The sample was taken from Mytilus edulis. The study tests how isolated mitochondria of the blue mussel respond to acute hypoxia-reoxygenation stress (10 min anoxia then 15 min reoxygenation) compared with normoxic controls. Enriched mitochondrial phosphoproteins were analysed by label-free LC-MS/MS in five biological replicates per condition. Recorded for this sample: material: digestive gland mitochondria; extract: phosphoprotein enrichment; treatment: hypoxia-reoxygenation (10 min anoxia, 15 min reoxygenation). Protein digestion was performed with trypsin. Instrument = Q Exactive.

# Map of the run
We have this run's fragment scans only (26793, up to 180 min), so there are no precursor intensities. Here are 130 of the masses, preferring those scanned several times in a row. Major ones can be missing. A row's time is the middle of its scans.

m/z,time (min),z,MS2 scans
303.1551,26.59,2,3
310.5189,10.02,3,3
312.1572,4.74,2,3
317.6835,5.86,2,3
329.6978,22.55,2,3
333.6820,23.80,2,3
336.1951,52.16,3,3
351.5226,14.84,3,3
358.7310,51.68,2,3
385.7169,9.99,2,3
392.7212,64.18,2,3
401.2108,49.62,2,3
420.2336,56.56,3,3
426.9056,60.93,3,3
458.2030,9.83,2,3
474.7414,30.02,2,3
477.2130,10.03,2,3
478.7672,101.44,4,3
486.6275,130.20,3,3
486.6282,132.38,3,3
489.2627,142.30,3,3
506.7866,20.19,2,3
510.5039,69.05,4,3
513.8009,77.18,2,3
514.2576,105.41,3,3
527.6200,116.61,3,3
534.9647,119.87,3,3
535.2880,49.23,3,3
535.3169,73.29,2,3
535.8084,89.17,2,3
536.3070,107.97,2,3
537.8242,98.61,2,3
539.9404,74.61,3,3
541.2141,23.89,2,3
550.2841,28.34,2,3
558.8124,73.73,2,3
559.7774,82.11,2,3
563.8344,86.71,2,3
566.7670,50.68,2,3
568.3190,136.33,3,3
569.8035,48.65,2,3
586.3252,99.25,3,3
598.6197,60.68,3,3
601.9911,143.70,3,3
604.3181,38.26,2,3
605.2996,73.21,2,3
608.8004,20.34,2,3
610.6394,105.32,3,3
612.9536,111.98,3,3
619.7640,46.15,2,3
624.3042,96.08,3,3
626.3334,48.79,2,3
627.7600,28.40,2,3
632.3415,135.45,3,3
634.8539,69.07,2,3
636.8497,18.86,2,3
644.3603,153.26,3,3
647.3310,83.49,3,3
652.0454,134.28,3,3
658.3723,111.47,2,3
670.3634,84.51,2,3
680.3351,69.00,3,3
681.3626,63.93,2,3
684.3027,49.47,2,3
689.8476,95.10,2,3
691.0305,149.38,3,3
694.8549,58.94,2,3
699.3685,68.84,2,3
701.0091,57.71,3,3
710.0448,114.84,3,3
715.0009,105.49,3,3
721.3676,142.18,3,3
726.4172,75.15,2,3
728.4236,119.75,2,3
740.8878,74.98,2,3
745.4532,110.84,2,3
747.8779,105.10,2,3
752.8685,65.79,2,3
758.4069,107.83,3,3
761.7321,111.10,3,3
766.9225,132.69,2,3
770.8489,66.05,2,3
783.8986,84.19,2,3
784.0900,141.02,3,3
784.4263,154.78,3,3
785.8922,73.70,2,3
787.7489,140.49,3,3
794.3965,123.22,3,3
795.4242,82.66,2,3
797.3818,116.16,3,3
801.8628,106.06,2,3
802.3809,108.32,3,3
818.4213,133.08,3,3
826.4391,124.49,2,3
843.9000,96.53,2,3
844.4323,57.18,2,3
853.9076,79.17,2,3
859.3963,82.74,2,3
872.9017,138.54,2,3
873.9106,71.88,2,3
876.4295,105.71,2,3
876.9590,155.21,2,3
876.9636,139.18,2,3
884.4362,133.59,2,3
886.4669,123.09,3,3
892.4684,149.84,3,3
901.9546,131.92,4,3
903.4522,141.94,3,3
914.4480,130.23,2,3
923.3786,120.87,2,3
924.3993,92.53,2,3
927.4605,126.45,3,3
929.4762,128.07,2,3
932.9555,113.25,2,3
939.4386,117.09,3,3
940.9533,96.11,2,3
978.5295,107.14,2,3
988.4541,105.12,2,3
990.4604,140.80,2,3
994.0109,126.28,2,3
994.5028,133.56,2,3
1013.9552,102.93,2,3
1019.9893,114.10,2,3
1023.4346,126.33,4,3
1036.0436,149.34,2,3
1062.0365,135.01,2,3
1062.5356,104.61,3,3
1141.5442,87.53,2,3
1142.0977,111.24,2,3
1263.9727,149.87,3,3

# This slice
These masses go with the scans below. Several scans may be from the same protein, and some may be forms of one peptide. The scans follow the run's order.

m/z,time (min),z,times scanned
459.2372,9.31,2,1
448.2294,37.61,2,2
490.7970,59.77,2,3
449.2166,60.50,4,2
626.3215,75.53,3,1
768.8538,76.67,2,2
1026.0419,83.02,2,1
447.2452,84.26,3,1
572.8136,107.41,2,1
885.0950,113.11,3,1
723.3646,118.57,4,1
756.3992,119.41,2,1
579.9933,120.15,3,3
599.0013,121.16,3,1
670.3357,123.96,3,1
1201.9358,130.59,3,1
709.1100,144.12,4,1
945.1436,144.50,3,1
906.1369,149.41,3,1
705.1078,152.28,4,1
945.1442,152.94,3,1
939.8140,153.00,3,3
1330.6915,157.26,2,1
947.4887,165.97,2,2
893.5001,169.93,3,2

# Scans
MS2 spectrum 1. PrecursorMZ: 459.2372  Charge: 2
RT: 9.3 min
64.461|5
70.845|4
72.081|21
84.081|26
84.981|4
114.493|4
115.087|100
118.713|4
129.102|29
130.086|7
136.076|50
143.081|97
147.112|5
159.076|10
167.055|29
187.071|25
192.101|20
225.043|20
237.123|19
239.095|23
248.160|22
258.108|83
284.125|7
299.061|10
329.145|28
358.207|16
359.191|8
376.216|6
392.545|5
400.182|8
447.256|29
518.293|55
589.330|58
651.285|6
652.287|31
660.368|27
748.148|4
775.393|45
Possible sequences:
1) AADAAAAQTK (0.99)
Matched peaks:
84.081,imm K-NH3
115.087,a_2
129.102,y_1-H2O
130.086,y_1-NH3
143.081,b_2
147.112,y_1
159.076,int(AD-CO)
187.071,int(AD)
248.160,y_2
258.108,b_3
329.145,b_4
358.207,y_3-H2O
359.191,y_3-NH3
376.216,y_3
400.182,b_5
447.256,y_4
518.293,y_5
589.330,y_6
660.368,y_7
775.393,y_8

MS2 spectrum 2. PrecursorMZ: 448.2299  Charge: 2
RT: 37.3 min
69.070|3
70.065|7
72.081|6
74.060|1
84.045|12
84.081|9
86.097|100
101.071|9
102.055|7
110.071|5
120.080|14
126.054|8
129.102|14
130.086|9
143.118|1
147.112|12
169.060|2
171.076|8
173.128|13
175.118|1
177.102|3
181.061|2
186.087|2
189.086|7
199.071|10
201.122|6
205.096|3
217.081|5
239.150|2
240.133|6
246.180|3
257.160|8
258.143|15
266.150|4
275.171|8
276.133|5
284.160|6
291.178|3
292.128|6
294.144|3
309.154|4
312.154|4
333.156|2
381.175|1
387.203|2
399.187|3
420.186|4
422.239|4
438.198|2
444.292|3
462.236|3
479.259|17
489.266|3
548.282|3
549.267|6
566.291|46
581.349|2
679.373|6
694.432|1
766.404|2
Possible sequences:
1) ESISGFQK (0.99)
Matched peaks:
84.045,imm E-H2O
84.081,imm K-NH3
86.097,imm L/I
101.071,imm Q
102.055,a_1
120.080,imm F
129.102,y_1-H2O
130.086,y_1-NH3
147.112,y_1
173.128,int(SI-CO)
177.102,int(GF-CO)
189.086,a_2
199.071,b_2-H2O
201.122,int(SI)
205.096,int(GF)
217.081,b_2
240.133,y_4^2
257.160,y_2-H2O
258.143,y_2-NH3
275.171,y_2
276.133,int(FQ)
292.128,int(SGF)
312.154,b_3-H2O
333.156,int(GFQ)
399.187,b_4-H2O
420.186,int(SGFQ)
422.239,y_3
462.236,y_4-NH3
479.259,y_4
548.282,y_5-H2O
549.267,y_5-NH3
566.291,y_5
679.373,y_6
766.404,y_7

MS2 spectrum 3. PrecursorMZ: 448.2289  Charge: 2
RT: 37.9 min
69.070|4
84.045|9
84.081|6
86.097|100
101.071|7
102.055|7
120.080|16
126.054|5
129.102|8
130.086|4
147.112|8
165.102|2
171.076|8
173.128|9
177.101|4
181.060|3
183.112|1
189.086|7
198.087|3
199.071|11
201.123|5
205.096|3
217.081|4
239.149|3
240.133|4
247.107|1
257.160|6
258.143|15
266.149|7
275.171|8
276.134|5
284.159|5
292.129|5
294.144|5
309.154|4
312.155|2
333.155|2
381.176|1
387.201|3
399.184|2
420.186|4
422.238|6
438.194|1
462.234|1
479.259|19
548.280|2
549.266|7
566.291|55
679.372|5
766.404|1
Same precursor as scan 2. The peaks in common include scan 2's y_1, y_2, y_3, y_4, y_4^2, y_5, y_6 and y_7.
Possible sequences:
1) ESISGFQK (0.99)
Matched peaks:
84.045,imm E-H2O
84.081,imm K-NH3
86.097,imm L/I
101.071,imm Q
102.055,a_1
120.080,imm F
129.102,y_1-H2O
130.086,y_1-NH3
147.112,y_1
173.128,int(SI-CO)
177.101,int(GF-CO)
183.112,int(SI-H2O)
189.086,a_2
199.071,b_2-H2O
201.123,int(SI)
205.096,int(GF)
217.081,b_2
240.133,y_4^2
257.160,y_2-H2O
258.143,y_2-NH3
275.171,y_2
276.134,int(FQ)
292.129,int(SGF)
312.155,b_3-H2O
333.155,int(GFQ)
399.184,b_4-H2O
420.186,int(SGFQ)
422.238,y_3
462.234,y_4-NH3
479.259,y_4
548.280,y_5-H2O
549.266,y_5-NH3
566.291,y_5
679.372,y_6
766.404,y_7

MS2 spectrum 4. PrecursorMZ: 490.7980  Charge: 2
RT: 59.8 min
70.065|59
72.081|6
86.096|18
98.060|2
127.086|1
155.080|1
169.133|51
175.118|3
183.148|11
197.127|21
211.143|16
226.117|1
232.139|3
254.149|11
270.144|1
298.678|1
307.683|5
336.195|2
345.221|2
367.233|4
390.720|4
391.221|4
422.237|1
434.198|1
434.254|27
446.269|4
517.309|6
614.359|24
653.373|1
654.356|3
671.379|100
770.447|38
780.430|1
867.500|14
Possible sequences:
1) IPVGPATLGR (0.99)
Matched peaks:
70.065,imm P
72.081,imm V
86.096,imm L/I
127.086,int(GP-CO)
155.080,int(GP)
169.133,int(PV-CO)
175.118,y_1
183.148,a_2
197.127,int(PV)
211.143,b_2
226.117,int(GPA)
232.139,y_2
254.149,int(PVG)
270.144,int(PAT)
298.678,y_6-H2O^2
307.683,y_6^2
336.195,y_7^2
345.221,y_3
367.233,b_4
422.237,int(PVGPA)
434.254,y_9^2
446.269,y_4
517.309,y_5
614.359,y_6
653.373,y_7-H2O
654.356,y_7-NH3
671.379,y_7
770.447,y_8
867.500,y_9

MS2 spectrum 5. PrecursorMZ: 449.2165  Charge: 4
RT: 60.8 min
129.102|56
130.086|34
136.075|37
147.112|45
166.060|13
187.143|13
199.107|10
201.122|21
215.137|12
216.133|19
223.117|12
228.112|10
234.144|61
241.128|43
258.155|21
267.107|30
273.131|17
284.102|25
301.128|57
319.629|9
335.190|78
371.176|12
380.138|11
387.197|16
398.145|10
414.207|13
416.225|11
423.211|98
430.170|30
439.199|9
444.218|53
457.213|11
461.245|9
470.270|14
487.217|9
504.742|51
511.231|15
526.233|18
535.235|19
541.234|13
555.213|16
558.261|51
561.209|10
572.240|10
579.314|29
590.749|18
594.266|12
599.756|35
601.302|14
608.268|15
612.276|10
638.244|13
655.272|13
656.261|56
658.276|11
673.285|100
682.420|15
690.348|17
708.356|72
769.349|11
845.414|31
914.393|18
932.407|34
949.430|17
Possible sequences:
1) TREGNDLYHEMITSK (0.99)
Matched peaks:
129.102,y_1-H2O
130.086,y_1-NH3
136.075,imm Y
147.112,y_1
187.143,int(IT-CO)
215.137,int(IT)
216.133,y_2-H2O
234.144,y_2
241.128,b_2-NH3
258.155,b_2
267.107,int(HE)
273.131,int(YH-CO)
301.128,int(YH)
335.190,y_3
380.138,int(HEM-H2O)
387.197,b_3
398.145,int(HEM)
414.207,y_7-H2O^2
416.225,a_4
423.211,y_7^2
430.170,int(YHE)
444.218,b_4
457.213,int(REGN)
504.742,y_8^2
511.231,int(HEMI)
535.235,b_9-NH3^2
541.234,b_5-NH3
558.261,b_5
561.209,int(YHEM)
579.314,y_5
599.756,b_10-NH3^2
608.268,b_10^2
655.272,b_6-H2O
656.261,b_6-NH3
673.285,b_6
690.348,y_6-H2O
708.356,y_6
769.349,b_7-NH3
845.414,y_7
932.407,b_8-NH3
949.430,b_8

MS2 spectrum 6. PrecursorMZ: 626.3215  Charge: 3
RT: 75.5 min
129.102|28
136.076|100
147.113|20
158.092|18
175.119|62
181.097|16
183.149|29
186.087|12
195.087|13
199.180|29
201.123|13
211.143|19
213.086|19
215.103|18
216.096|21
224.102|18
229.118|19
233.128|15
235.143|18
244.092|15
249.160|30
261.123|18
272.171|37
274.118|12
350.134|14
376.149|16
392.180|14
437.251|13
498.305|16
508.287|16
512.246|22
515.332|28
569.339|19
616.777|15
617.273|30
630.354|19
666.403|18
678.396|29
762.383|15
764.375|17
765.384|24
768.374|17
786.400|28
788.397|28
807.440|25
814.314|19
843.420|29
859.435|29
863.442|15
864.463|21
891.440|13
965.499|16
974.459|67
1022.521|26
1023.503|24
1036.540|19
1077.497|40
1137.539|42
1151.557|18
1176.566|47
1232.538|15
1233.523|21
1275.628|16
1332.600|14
Possible sequences:
1) ILDPYVVGEEH[Oxidation]YTVAR (0.35)
2) none of these (0.65)
Matched peaks:
136.076,imm Y
158.092,y_1-NH3
175.119,y_1
199.180,a_2
376.149,int(DPY)
762.383,y_6
768.374,y_13^2
891.440,y_7
1077.497,y_9
1176.566,y_10
1275.628,y_11

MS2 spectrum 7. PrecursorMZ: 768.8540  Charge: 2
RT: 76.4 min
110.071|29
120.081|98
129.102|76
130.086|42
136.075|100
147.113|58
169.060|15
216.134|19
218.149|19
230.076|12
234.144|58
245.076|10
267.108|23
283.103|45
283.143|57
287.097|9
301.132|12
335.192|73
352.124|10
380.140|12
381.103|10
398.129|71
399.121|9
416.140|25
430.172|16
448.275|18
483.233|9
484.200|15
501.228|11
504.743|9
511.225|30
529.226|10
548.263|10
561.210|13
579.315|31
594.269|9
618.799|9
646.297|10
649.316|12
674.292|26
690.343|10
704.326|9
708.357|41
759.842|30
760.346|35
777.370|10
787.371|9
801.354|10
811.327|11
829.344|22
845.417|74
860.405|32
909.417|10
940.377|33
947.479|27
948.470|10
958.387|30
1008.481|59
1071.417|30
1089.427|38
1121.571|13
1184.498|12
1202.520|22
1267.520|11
Against scan 5, the neutral mass is about 257.14 Da lighter. Recurring here: scan 5's y_1, y_2, y_3, y_5, y_6, y_7 and y_8^2. Moved by the same mass: scan 5's b_6 to 416.140 (b_4 here).
Possible sequences:
1) EGNDLYHEMITSK (0.99)
Matched peaks:
110.071,imm H
129.102,y_1-H2O
130.086,y_1-NH3
136.075,imm Y
147.113,y_1
169.060,b_2-H2O
216.134,y_2-H2O
230.076,int(ND)
234.144,y_2
267.108,int(HE)
283.103,b_3-H2O
287.097,int(GND)
301.132,int(YH)
335.192,y_3
398.129,b_4-H2O
416.140,b_4
430.172,int(YHE)
448.275,y_4
501.228,a_5
504.743,y_8^2
529.226,b_5
561.210,int(YHEM)
579.315,y_5
618.799,y_10^2
690.343,y_6-H2O
704.326,y_12^2
708.357,y_6
759.842,parent-H2O^2
760.346,parent-NH3^2
801.354,a_7
811.327,b_7-H2O
829.344,b_7
845.417,y_7
940.377,b_8-H2O
958.387,b_8
1008.481,y_8
1071.417,b_9-H2O
1089.427,b_9
1121.571,y_9
1184.498,b_10-H2O
1202.520,b_10

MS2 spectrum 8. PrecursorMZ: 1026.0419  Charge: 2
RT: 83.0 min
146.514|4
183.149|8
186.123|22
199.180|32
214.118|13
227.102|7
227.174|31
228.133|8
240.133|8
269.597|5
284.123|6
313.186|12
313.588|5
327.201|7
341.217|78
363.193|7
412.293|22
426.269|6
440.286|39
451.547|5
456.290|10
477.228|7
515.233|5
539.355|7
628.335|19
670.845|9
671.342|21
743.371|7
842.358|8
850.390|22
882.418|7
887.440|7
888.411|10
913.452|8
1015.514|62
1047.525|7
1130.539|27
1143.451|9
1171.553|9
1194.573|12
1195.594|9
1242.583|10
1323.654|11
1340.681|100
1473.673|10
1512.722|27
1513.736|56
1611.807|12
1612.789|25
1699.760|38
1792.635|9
Possible sequences:
1) IINVVGDPIDERGPVNTDK (0.99)
Matched peaks:
186.123,int(NV-CO)
199.180,a_2
214.118,int(NV)
227.174,b_2
228.133,int(IN)
313.186,int(NVV)
327.201,int(INV)
341.217,b_3
363.193,y_3
412.293,a_4
426.269,int(INVV)
440.286,b_4
477.228,y_4
539.355,b_5
670.845,y_12^2
1015.514,y_9
1130.539,y_10
1323.654,y_12-NH3
1340.681,y_12
1512.722,y_14
1611.807,y_15

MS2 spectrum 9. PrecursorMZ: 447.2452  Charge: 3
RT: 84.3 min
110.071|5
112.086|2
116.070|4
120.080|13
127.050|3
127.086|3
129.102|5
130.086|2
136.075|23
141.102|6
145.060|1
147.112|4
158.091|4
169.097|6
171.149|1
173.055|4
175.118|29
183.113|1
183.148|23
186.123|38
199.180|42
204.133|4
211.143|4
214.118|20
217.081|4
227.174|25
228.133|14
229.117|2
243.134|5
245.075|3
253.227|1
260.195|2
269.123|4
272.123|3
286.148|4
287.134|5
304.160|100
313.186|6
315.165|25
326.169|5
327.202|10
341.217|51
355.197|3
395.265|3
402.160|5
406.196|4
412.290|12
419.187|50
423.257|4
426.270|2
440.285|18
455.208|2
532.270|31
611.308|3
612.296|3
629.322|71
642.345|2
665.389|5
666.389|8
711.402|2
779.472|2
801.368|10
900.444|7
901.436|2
Against scan 8, this peptide measures about 711.36 Da lighter. The peaks in common include that scan's b_2, b_3 and b_4. Shifted by that mass, divided by the ion's charge: that scan's y_9 to 304.160 (y_2 here), y_10 to 419.187 (y_3 here), y_12 to 629.322 (y_5 here), y_12^2 to 315.165 (y_5^2 here), y_14 to 801.368 (y_7 here).
Possible sequences:
1) IINVVGDPIDER (0.99)
Matched peaks:
112.086,imm R-NH3
145.060,int(GD-CO)
158.091,y_1-NH3
173.055,int(GD)
175.118,y_1
183.148,int(PI-CO)
186.123,int(NV-CO)
199.180,a_2
211.143,int(PI)
214.118,int(NV)
217.081,int(DE-CO)
227.174,b_2
228.133,int(IN)
229.117,int(ID)
245.075,int(DE)
272.123,int(VGD)
286.148,y_2-H2O
287.134,y_2-NH3
304.160,y_2
313.186,int(NVV)
315.165,y_5^2
326.169,int(DPI)
327.202,int(INV)
341.217,b_3
402.160,y_3-NH3
412.290,a_4
419.187,y_3
423.257,b_4-NH3
426.270,int(INVV)
440.285,b_4
455.208,int(PIDE)
532.270,y_4
611.308,y_5-H2O
612.296,y_5-NH3
629.322,y_5
711.402,b_7
801.368,y_7
900.444,y_8

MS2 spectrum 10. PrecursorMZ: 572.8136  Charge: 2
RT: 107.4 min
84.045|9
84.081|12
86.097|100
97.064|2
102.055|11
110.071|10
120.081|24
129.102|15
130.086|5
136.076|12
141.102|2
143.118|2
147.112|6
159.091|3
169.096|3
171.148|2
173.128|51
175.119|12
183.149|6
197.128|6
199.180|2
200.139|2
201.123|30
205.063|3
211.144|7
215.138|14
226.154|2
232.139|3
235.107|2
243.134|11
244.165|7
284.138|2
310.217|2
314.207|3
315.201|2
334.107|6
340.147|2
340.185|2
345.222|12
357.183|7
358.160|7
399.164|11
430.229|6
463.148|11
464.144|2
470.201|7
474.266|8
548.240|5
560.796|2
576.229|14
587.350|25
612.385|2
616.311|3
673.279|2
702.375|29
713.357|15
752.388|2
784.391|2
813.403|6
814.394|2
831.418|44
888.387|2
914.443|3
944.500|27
Possible sequences:
1) SLIEDIELGR (0.99)
Matched peaks:
84.045,imm E-H2O
86.097,imm L/I
102.055,imm E
173.128,a_2
175.119,y_1
201.123,b_2
215.138,int(IE-CO)
232.139,y_2
243.134,int(IE)
314.207,b_3
340.147,int(IED-H2O)
345.222,y_3
358.160,int(IED)
474.266,y_4
587.350,y_5
702.375,y_6
813.403,y_7-H2O
814.394,y_7-NH3
831.418,y_7
944.500,y_8

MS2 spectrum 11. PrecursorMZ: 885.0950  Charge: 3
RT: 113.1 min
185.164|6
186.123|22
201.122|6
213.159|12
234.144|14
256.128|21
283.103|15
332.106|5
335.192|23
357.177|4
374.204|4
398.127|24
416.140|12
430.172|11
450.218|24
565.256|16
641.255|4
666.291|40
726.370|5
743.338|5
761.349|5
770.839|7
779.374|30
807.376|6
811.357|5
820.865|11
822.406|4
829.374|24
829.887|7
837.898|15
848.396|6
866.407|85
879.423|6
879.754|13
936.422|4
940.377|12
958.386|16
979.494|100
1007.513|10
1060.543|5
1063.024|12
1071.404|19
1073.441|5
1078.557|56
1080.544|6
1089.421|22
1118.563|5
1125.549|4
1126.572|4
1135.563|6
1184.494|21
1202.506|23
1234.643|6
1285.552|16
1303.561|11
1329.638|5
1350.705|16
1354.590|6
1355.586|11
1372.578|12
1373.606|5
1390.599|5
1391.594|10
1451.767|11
Against scan 7, this peptide measures about 1116.57 Da heavier. Recurring here: scan 7's b_4, b_8, b_9, b_10, y_2 and y_3. Shifted by that mass, divided by the ion's charge: scan 7's y_8^2 to 1063.024 (y_18^2 here).
Possible sequences:
1) EGNDLYHEMITSK[Carbamidomethyl]VISLTDDTSK (0.75)
2) none of these (0.25)
Matched peaks:
185.164,int(VI-CO)
201.122,int(IS)
213.159,int(VI)
234.144,y_2
283.103,b_3-H2O
332.106,int(TDD)
335.192,y_3
374.204,int(TSK[Carbamidomethyl])
398.127,b_4-H2O
416.140,b_4
430.172,int(YHE)
450.218,y_4
666.291,y_6
726.370,y_13^2
779.374,y_7
829.374,b_14-NH3^2
837.898,b_14^2
848.396,y_8-H2O
866.407,y_8
879.423,parent-NH3^3
879.754,parent-NH3^3 M+1
940.377,b_8-H2O
958.386,b_8
979.494,y_9
1060.543,y_10-H2O
1063.024,y_18^2
1071.404,b_9-H2O
1078.557,y_10
1089.421,b_9
1184.494,b_10-H2O
1202.506,b_10
1285.552,b_11-H2O
1303.561,b_11
1350.705,y_12
1372.578,b_12-H2O
1390.599,b_12
1451.767,y_13

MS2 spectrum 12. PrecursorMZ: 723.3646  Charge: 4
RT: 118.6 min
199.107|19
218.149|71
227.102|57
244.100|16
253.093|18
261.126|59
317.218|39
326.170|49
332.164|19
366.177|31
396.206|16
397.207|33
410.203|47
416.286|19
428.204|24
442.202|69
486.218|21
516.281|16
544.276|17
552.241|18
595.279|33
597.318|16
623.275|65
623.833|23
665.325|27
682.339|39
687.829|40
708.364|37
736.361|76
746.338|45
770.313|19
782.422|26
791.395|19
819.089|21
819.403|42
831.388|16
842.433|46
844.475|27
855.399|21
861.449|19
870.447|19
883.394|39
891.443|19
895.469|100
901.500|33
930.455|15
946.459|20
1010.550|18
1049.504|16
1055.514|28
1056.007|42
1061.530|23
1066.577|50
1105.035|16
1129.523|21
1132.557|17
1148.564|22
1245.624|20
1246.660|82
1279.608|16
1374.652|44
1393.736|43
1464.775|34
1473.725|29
Possible sequences:
1) IM[Oxidation]AGELDHLPEVAFYM[Carbamidomethyl]VGGIEEVVAK (0.20)
2) IM[Oxidation]AGELDHLPE[Carbamidomethyl]VAFYMVGGIEEVVAK (0.15)
3) none of these (0.65)
The peaks do not settle the modification site.
Matched peaks (first sequence):
218.149,y_2
261.126,b_2
317.218,y_3
326.170,int(PEV)
332.164,b_3
366.177,int(LDH)
397.207,int(PEVA)
416.286,y_4
442.202,b_8^2
544.276,int(PEVAF)
682.339,b_7-CH4SO
746.338,b_7
819.403,b_8-CH4SO
844.475,y_8
855.399,a_8
883.394,b_8
901.500,y_9

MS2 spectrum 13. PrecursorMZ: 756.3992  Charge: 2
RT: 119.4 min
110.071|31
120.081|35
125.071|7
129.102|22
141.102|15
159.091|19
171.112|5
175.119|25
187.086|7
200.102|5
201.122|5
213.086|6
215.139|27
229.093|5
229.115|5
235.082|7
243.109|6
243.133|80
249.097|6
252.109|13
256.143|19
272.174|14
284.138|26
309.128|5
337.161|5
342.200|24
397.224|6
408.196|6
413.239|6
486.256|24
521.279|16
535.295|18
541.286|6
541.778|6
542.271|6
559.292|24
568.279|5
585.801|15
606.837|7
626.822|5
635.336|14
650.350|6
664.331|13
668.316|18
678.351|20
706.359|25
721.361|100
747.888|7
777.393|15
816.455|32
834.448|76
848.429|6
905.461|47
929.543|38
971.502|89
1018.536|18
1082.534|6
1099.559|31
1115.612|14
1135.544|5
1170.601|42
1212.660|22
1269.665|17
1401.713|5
Possible sequences:
1) LEVAQHLGENFVR (0.99)
Matched peaks:
110.071,imm H
120.081,imm F
171.112,int(VA)
175.119,y_1
200.102,int(AQ)
201.122,int(EV-CO)
215.139,a_2
229.115,int(EV)
243.133,b_2
337.161,int(AQH)
342.200,b_3
413.239,b_4
486.256,y_8^2
535.295,y_4
541.286,y_9-H2O^2
541.778,y_9-NH3^2
585.801,y_10^2
626.822,y_11-NH3^2
635.336,y_11^2
664.331,y_5
678.351,b_6
721.361,y_6
747.888,parent-NH3^2
834.448,y_7
971.502,y_8
1082.534,y_9-NH3
1099.559,y_9
1170.601,y_10
1269.665,y_11

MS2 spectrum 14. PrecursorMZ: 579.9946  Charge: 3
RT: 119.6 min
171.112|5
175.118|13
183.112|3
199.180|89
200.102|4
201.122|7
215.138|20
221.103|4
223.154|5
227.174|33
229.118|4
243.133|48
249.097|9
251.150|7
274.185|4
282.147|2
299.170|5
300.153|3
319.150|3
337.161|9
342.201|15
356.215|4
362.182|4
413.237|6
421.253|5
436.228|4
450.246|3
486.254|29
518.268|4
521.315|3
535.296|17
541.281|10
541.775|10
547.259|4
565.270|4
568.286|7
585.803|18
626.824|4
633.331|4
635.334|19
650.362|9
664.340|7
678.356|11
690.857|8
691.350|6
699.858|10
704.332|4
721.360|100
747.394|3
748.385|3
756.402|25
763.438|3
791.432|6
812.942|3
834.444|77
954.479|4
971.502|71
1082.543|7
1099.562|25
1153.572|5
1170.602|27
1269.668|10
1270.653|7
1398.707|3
Against scan 13, this peptide measures about 226.18 Da heavier. The peaks in common include scan 13's y_7, y_8, y_8^2, y_9, y_10, y_10^2, y_11 and y_11^2.
Possible sequences:
1) LILEVAQHLGENFVR (0.99)
Matched peaks:
171.112,int(VA)
175.118,y_1
199.180,a_2
200.102,int(AQ)
201.122,int(EV-CO)
215.138,int(LE-CO)
223.154,int(HL-CO)
227.174,b_2
229.118,int(EV)
243.133,int(LE)
251.150,int(HL)
274.185,y_2
299.170,int(VAQ)
300.153,int(EVA)
337.161,int(AQH)
342.201,int(LEV)
356.215,int(ILE)
413.237,int(LEVA)
421.253,y_3
436.228,int(VAQH)
450.246,int(AQHL)
486.254,y_8^2
518.268,y_4-NH3
535.296,y_4
541.281,y_9-H2O^2
541.775,y_9-NH3^2
585.803,y_10^2
626.824,y_11-NH3^2
635.334,y_11^2
664.340,y_5
690.857,y_12-H2O^2
691.350,y_12-NH3^2
699.858,y_12^2
704.332,y_6-NH3
721.360,y_6
747.394,y_13-H2O^2
756.402,y_13^2
812.942,y_14^2
834.444,y_7
954.479,y_8-NH3
971.502,y_8
1082.543,y_9-NH3
1099.562,y_9
1153.572,y_10-NH3
1170.602,y_10
1269.668,y_11
1398.707,y_12

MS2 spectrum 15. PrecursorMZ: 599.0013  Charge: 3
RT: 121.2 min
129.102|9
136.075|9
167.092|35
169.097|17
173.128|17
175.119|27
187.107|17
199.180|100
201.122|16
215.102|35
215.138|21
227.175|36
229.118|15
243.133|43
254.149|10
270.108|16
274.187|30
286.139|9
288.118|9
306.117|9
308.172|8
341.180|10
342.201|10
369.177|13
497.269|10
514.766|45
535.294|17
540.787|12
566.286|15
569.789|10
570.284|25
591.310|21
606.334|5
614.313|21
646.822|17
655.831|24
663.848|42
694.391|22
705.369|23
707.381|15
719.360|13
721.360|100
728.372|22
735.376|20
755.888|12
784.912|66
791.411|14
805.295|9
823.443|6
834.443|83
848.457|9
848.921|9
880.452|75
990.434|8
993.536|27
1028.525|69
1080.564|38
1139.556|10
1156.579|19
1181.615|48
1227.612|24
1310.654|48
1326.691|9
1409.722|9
Compared with scan 14, the neutral mass is about 57.02 Da heavier. The peaks in common include scan 14's b_2, y_1, y_2, y_4, y_6 and y_7. Shifted by that mass, divided by the ion's charge: that scan's y_8 to 1028.525, y_8^2 to 514.766, y_9 to 1156.579, y_10 to 1227.612, y_10^2 to 614.313.
Possible sequences:
1) LILEVAQH[Carbamidomethyl]LGENFVR (0.90)
Matched peaks:
175.119,y_1
199.180,a_2
201.122,int(EV-CO)
215.138,int(LE-CO)
227.175,b_2
229.118,int(EV)
243.133,int(LE)
274.187,y_2
308.172,int(H[Carbamidomethyl]L)
342.201,int(LEV)
514.766,y_8^2
535.294,y_4
569.789,y_9-H2O^2
570.284,y_9-NH3^2
614.313,y_10^2
663.848,y_11^2
719.360,y_12-H2O^2
721.360,y_6
728.372,y_12^2
784.912,y_13^2
834.443,y_7
1028.525,y_8
1139.556,y_9-NH3
1156.579,y_9
1227.612,y_10
1326.691,y_11

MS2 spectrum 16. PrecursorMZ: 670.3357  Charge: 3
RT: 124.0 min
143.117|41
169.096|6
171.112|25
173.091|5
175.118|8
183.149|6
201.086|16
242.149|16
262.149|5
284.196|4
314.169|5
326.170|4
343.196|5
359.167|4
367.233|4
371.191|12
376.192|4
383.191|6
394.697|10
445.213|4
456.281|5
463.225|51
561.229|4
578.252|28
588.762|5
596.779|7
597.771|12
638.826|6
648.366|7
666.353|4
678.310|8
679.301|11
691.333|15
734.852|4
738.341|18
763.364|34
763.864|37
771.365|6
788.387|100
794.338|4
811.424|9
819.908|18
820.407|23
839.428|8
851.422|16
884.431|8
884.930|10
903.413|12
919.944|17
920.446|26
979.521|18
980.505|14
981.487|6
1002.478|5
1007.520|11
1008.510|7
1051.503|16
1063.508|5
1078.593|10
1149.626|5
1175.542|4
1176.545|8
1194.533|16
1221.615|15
Possible sequences: none found

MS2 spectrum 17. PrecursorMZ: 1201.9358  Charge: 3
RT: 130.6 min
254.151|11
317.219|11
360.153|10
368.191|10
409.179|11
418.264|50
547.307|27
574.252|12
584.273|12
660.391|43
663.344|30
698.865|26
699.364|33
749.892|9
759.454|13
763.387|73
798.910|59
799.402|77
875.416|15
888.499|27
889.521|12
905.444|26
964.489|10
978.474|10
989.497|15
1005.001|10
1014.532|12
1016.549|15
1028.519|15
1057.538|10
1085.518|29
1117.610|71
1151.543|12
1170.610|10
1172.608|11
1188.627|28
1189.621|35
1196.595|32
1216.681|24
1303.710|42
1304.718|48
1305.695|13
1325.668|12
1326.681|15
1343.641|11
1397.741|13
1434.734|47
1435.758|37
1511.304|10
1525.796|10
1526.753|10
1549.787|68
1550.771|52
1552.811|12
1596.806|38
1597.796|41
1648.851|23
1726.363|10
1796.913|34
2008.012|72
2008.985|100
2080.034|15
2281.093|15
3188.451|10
Possible sequences:
1) GPVNTDKYLSIHAEAPDFVDMSVTQEVLETGIK (0.99)
Matched peaks:
254.151,b_3
317.219,y_3
360.153,int(PDF)
368.191,b_4
418.264,y_4
547.307,y_5
574.252,int(PDFVD)
584.273,b_6
660.391,y_6
663.344,b_12^2
698.865,b_13^2
699.364,b_13^2 M+1
759.454,y_7
763.387,b_14^2
798.910,b_15^2
875.416,b_8
888.499,y_8
978.474,b_18^2
1016.549,y_9
1057.538,b_10-H2O
1085.518,b_20^2
1117.610,y_10
1170.610,b_11-H2O
1188.627,b_11
1189.621,b_11 M+1
1216.681,y_11
1303.710,y_12
1304.718,y_12 M+1
1325.668,b_12
1326.681,b_12 M+1
1434.734,y_13
1549.787,y_14
1596.806,b_15
1597.796,b_15 M+1
1648.851,y_15
2008.012,y_18

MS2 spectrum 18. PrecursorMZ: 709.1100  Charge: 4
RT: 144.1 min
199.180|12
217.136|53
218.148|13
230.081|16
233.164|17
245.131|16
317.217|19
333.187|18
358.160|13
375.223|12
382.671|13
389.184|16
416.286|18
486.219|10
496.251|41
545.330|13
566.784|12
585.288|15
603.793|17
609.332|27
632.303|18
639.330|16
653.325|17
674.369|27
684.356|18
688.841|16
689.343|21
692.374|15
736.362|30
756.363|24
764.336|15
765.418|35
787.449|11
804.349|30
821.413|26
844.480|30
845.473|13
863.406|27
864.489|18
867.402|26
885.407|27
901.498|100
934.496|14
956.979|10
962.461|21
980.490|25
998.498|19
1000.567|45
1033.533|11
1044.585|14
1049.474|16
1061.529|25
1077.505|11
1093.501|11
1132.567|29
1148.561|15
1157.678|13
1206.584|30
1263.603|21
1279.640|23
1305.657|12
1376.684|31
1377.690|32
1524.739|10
Possible sequences:
1) IMAGELDHLPEVAFYM[Oxidation]VGGIEEVVAK (0.99)
Matched peaks:
217.136,a_2
218.148,y_2
245.131,b_2
317.217,y_3
358.160,int(ELD)
416.286,y_4
545.330,y_5
603.793,b_11^2
653.325,b_12^2
674.369,y_6
688.841,b_13^2
689.343,b_13^2 M+1
756.363,y_14-NH3^2
787.449,y_7
844.480,y_8
867.402,b_8
901.498,y_9
962.461,b_9-H2O
980.490,b_9
1000.567,y_10
1206.584,b_11
1305.657,b_12
1376.684,b_13
1377.690,b_13 M+1

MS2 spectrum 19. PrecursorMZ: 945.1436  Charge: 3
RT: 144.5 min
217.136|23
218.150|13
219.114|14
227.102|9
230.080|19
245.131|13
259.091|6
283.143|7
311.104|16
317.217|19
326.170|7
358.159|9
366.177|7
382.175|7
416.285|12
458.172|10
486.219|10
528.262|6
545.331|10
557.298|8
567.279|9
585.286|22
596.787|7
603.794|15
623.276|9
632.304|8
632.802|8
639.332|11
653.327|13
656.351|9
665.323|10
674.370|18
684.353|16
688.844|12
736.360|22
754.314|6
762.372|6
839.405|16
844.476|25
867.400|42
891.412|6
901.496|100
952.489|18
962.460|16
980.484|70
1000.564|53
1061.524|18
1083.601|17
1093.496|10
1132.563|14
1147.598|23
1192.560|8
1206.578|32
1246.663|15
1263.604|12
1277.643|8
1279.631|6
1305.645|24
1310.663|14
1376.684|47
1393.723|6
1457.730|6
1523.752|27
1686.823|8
The same neutral mass as scan 18, in a different charge state and at about the same time. Recurring here: scan 18's y_2, y_3, y_4, y_5, y_6, y_8, y_9 and y_10.
Possible sequences:
1) IMAGELDHLPEVAFYM[Oxidation]VGGIEEVVAK (0.99)
Matched peaks:
217.136,a_2
218.150,y_2
219.114,int(AF)
227.102,int(PE)
245.131,b_2
259.091,int(EE)
311.104,int(YM[Oxidation])
317.217,y_3
326.170,int(PEV)
358.159,int(ELD)
366.177,int(LDH)
382.175,int(AFY)
416.285,y_4
458.172,int(FYM[Oxidation])
545.331,y_5
603.794,b_11^2
653.327,b_12^2
674.370,y_6
688.844,b_13^2
762.372,b_14^2
839.405,a_8
844.476,y_8
867.400,b_8
901.496,y_9
952.489,a_9
980.484,b_9
1000.564,y_10
1083.601,y_11-CH4SO
1147.598,y_11
1206.578,b_11
1246.663,y_12-CH4SO
1305.645,b_12
1310.663,y_12
1376.684,b_13
1393.723,y_13-CH4SO
1457.730,y_13
1523.752,b_14
1686.823,b_15

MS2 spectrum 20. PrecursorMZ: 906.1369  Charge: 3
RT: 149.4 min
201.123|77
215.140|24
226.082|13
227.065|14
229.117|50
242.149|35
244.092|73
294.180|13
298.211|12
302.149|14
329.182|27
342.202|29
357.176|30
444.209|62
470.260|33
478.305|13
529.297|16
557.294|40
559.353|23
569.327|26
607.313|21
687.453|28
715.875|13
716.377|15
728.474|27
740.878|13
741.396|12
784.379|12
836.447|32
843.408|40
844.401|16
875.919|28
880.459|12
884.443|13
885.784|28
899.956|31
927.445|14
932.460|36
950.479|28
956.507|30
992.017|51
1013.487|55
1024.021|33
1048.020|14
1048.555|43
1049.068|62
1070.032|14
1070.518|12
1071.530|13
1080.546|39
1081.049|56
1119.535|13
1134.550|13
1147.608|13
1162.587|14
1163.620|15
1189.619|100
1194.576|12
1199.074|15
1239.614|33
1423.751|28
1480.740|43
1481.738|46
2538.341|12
Possible sequences:
1) SLQDIIAILGM[Carbamidomethyl]DELSEEDKLTVAR (0.20)
2) SLQDIIAILGMDE[Carbamidomethyl]LSEEDKLTVAR (0.10)
3) none of these (0.70)
The peaks do not settle the modification site.
Matched peaks (first sequence):
201.123,b_2
329.182,b_3
444.209,b_4
529.297,a_5
557.294,b_5
559.353,y_5
687.453,y_6
1024.021,y_18^2
1070.518,b_19-H2O^2
1147.608,y_10

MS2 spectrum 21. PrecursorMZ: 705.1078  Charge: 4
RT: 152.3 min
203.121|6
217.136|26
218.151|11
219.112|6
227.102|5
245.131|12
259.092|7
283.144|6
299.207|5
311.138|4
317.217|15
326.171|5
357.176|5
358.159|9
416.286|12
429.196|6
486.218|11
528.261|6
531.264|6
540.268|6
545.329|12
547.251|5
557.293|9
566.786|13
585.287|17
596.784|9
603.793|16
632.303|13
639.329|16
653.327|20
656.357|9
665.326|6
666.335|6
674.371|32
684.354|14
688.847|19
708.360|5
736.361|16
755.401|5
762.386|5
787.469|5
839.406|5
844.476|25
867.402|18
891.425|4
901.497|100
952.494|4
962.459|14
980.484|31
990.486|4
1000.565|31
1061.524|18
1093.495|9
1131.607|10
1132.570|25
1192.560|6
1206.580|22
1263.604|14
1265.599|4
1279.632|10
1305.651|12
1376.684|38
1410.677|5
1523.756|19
Against scan 19, this peptide measures about 16.01 Da lighter. Shared peaks include that scan's y_2, y_3, y_4, y_5, y_6, y_8, y_9 and y_10. Shifted by that mass: that scan's y_11 to 1131.607.
Possible sequences:
1) IMAGELDHLPEVAFYMVGGIEEVVAK (0.99)
Matched peaks:
217.136,a_2
218.151,y_2
219.112,int(AF)
227.102,int(PE)
245.131,b_2
259.092,int(EE)
283.144,int(FY-CO)
299.207,y_3-H2O
311.138,int(FY)
317.217,y_3
326.171,int(PEV)
357.176,int(GGIE)
358.159,int(ELD)
416.286,y_4
429.196,int(GIEE)
545.329,y_5
603.793,b_11^2
639.329,y_12-NH3^2
653.327,b_12^2
656.357,y_6-H2O
674.371,y_6
688.847,b_13^2
762.386,b_14^2
839.406,a_8
844.476,y_8
867.402,b_8
901.497,y_9
952.494,a_9
980.484,b_9
1000.565,y_10
1131.607,y_11
1192.560,b_22-H2O^2
1206.580,b_11
1305.651,b_12
1376.684,b_13
1523.756,b_14

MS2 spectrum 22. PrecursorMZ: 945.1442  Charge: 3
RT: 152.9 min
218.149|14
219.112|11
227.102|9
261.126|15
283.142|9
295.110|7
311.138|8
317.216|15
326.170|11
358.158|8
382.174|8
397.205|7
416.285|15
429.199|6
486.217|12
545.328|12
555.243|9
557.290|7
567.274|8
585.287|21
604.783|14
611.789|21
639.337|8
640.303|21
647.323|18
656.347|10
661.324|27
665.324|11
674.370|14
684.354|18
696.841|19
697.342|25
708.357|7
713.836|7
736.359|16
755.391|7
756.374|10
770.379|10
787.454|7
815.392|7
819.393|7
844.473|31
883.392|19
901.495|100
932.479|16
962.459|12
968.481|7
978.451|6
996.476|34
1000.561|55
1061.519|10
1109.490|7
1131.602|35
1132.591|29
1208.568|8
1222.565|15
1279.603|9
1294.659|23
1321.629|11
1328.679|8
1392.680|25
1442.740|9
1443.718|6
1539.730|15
The same neutral mass as scan 18, in a different charge state, but 9 min later. A modification may sit on another residue here, which would move the fragments between the two sites. Shared peaks include scan 18's y_3, y_4, y_5, y_6, y_7, y_8, y_9 and y_10.
Possible sequences:
1) IM[Oxidation]AGELDHLPEVAFYMVGGIEEVVAK (0.99)
Matched peaks:
218.149,y_2
219.112,int(AF)
227.102,int(PE)
261.126,b_2
283.142,int(FY-CO)
295.110,int(YM)
311.138,int(FY)
317.216,y_3
326.170,int(PEV)
358.158,int(ELD)
382.174,int(AFY)
397.205,int(PEVA)
416.285,y_4
429.199,int(GIEE)
545.328,y_5
611.789,b_11^2
661.324,b_12^2
674.370,y_6
696.841,b_13^2
697.342,b_13^2 M+1
770.379,b_14^2
787.454,y_7
819.393,b_8-CH4SO
844.473,y_8
883.392,b_8
901.495,y_9
932.479,b_9-CH4SO
968.481,a_9
996.476,b_9
1000.561,y_10
1131.602,y_11
1222.565,b_11
1294.659,y_12
1321.629,b_12
1328.679,b_13-CH4SO
1392.680,b_13
1539.730,b_14

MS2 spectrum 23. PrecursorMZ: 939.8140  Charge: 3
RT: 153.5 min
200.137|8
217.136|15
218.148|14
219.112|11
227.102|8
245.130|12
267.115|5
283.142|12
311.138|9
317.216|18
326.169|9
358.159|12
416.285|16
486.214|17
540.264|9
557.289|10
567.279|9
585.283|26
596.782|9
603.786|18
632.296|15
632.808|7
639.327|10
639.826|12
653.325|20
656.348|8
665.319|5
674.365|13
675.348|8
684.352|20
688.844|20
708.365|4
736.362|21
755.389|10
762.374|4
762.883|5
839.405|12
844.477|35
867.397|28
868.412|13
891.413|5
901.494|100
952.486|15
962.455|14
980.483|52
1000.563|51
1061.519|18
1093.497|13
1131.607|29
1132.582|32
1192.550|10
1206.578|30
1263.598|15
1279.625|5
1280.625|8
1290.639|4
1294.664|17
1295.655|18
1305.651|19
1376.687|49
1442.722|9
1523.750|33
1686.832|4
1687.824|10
The same neutral mass as scan 21, at another charge. Shared peaks include that scan's y_2, y_3, y_4, y_6, y_8, y_9, y_10 and y_11.
Possible sequences:
1) IMAGELDHLPEVAFYMVGGIEEVVAK (0.99)
Matched peaks:
200.137,y_2-H2O
217.136,a_2
218.148,y_2
219.112,int(AF)
227.102,int(PE)
245.130,b_2
283.142,int(FY-CO)
311.138,int(FY)
317.216,y_3
326.169,int(PEV)
358.159,int(ELD)
416.285,y_4
603.786,b_11^2
639.327,y_12-NH3^2
639.826,y_12-NH3^2 M+1
653.325,b_12^2
674.365,y_6
688.844,b_13^2
762.374,b_14^2
839.405,a_8
844.477,y_8
867.397,b_8
901.494,y_9
952.486,a_9
980.483,b_9
1000.563,y_10
1131.607,y_11
1192.550,b_22-H2O^2
1206.578,b_11
1294.664,y_12
1305.651,b_12
1376.687,b_13
1523.750,b_14

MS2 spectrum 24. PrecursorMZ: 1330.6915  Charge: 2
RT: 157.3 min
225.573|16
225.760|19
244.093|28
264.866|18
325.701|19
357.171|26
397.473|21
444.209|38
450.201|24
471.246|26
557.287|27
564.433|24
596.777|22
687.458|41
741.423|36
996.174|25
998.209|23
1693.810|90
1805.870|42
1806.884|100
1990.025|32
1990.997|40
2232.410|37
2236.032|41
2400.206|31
Possible sequences: unassigned

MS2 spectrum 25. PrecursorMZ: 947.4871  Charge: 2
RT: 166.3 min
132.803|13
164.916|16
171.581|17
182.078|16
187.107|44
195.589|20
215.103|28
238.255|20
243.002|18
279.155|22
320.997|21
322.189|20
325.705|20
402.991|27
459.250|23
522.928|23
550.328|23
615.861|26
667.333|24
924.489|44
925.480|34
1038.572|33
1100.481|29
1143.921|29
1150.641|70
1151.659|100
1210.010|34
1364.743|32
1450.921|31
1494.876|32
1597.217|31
Possible sequences:
1) DVEGQDVLLFIDN[Deamidated]IFR (0.75)
2) none of these (0.25)
Matched peaks:
187.107,a_2
215.103,b_2
322.189,y_2
925.480,y_7
1038.572,y_8
1151.659,y_9

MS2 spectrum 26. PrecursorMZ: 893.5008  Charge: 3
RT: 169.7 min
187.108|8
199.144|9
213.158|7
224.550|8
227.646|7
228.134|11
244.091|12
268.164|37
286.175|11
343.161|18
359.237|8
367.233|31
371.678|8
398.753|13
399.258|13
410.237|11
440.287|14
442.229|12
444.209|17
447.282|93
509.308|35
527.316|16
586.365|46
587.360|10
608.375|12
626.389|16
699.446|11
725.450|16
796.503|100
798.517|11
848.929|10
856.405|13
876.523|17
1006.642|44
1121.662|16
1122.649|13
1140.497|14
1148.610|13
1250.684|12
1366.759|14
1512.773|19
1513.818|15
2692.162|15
Possible sequences:
1) VVSVIGAVVDVQFDEDLPPILNALR (0.90)
Matched peaks:
187.108,int(VS)
199.144,b_2
213.158,int(VI)
228.134,int(VQ)
268.164,b_3-H2O
286.175,b_3
343.161,int(DVQ)
359.237,y_3
367.233,b_4-H2O
398.753,y_7^2
399.258,int(VSVI)
442.229,int(VDVQ)
447.282,y_8^2
509.308,int(PILNA)
586.365,y_5
608.375,b_7-H2O
626.389,b_7
699.446,y_6
725.450,b_8
796.503,y_7
876.523,y_8-NH3
1006.642,y_9
1121.662,y_10

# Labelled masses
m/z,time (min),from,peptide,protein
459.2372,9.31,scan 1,AADAAAAQTK,ATP synthase subunit beta (A0A8S3S6H1)
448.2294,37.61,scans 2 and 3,ESISGFQK,ATP synthase subunit beta (A0A8S3S6H1)
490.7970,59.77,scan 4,IPVGPATLGR,ATP synthase subunit beta (A0A8S3S6H1)
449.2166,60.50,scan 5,TREGNDLYHEMITSK,ATP synthase subunit beta (A0A8S3S6H1)
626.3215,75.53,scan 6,ILDPYVVGEEH[Oxidation]YTVAR (only a guess),"ATP synthase subunit beta (A0A8S3S6H1), if the peptide is right"
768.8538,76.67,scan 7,EGNDLYHEMITSK,ATP synthase subunit beta (A0A8S3S6H1)
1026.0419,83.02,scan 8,IINVVGDPIDERGPVNTDK,ATP synthase subunit beta (A0A8S3S6H1)
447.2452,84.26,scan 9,IINVVGDPIDER,ATP synthase subunit beta (A0A8S3S6H1)
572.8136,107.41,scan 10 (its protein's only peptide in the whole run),SLIEDIELGR,GH3 domain-containing protein (A0A8S3TQ12) (rests on one peptide)
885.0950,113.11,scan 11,EGNDLYHEMITSK[Carbamidomethyl]VISLTDDTSK (uncertain),"ATP synthase subunit beta (A0A8S3S6H1), if the peptide is right"
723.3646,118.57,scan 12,IM[Oxidation]AGELDHLPEVAFYM[Carbamidomethyl]VGGIEEVVAK (only a guess),"ATP synthase subunit beta (A0A8S3S6H1), if the peptide is right"
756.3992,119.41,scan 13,LEVAQHLGENFVR,ATP synthase subunit beta (A0A8S3S6H1)
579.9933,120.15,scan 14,LILEVAQHLGENFVR,ATP synthase subunit beta (A0A8S3S6H1)
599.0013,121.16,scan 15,LILEVAQH[Carbamidomethyl]LGENFVR,ATP synthase subunit beta (A0A8S3S6H1)
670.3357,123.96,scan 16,unlabelled,-
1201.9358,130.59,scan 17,GPVNTDKYLSIHAEAPDFVDMSVTQEVLETGIK,a variant or close relative of ATP synthase subunit beta (A0A8S3S6H1)
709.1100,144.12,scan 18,IMAGELDHLPEVAFYM[Oxidation]VGGIEEVVAK,ATP synthase subunit beta (A0A8S3S6H1)
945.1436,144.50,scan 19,IMAGELDHLPEVAFYM[Oxidation]VGGIEEVVAK,ATP synthase subunit beta (A0A8S3S6H1)
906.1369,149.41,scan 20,SLQDIIAILGM[Carbamidomethyl]DELSEEDKLTVAR (only a guess),"ATP synthase subunit beta (A0A8S3S6H1), if the peptide is right"
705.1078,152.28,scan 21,IMAGELDHLPEVAFYMVGGIEEVVAK,ATP synthase subunit beta (A0A8S3S6H1)
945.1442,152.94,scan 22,IM[Oxidation]AGELDHLPEVAFYMVGGIEEVVAK,ATP synthase subunit beta (A0A8S3S6H1)
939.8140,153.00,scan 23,IMAGELDHLPEVAFYMVGGIEEVVAK,ATP synthase subunit beta (A0A8S3S6H1)
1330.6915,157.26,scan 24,unlabelled,-
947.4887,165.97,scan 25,DVEGQDVLLFIDN[Deamidated]IFR (uncertain),"ATP synthase subunit beta (A0A8S3S6H1), if the peptide is right"
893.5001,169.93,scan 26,VVSVIGAVVDVQFDEDLPPILNALR,ATP synthase subunit beta (A0A8S3S6H1)

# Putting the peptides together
- Scans 1, 2, 3, 4, 5, 7, 8, 9, 13, 14, 15, 17, 18, 19, 21, 22, 23 and 26: 12 peptides of ATP synthase subunit beta (MEDL_31158, A0A8S3S6H1) or of its close relatives. Scans 6, 11, 12, 20 and 25 may belong here too.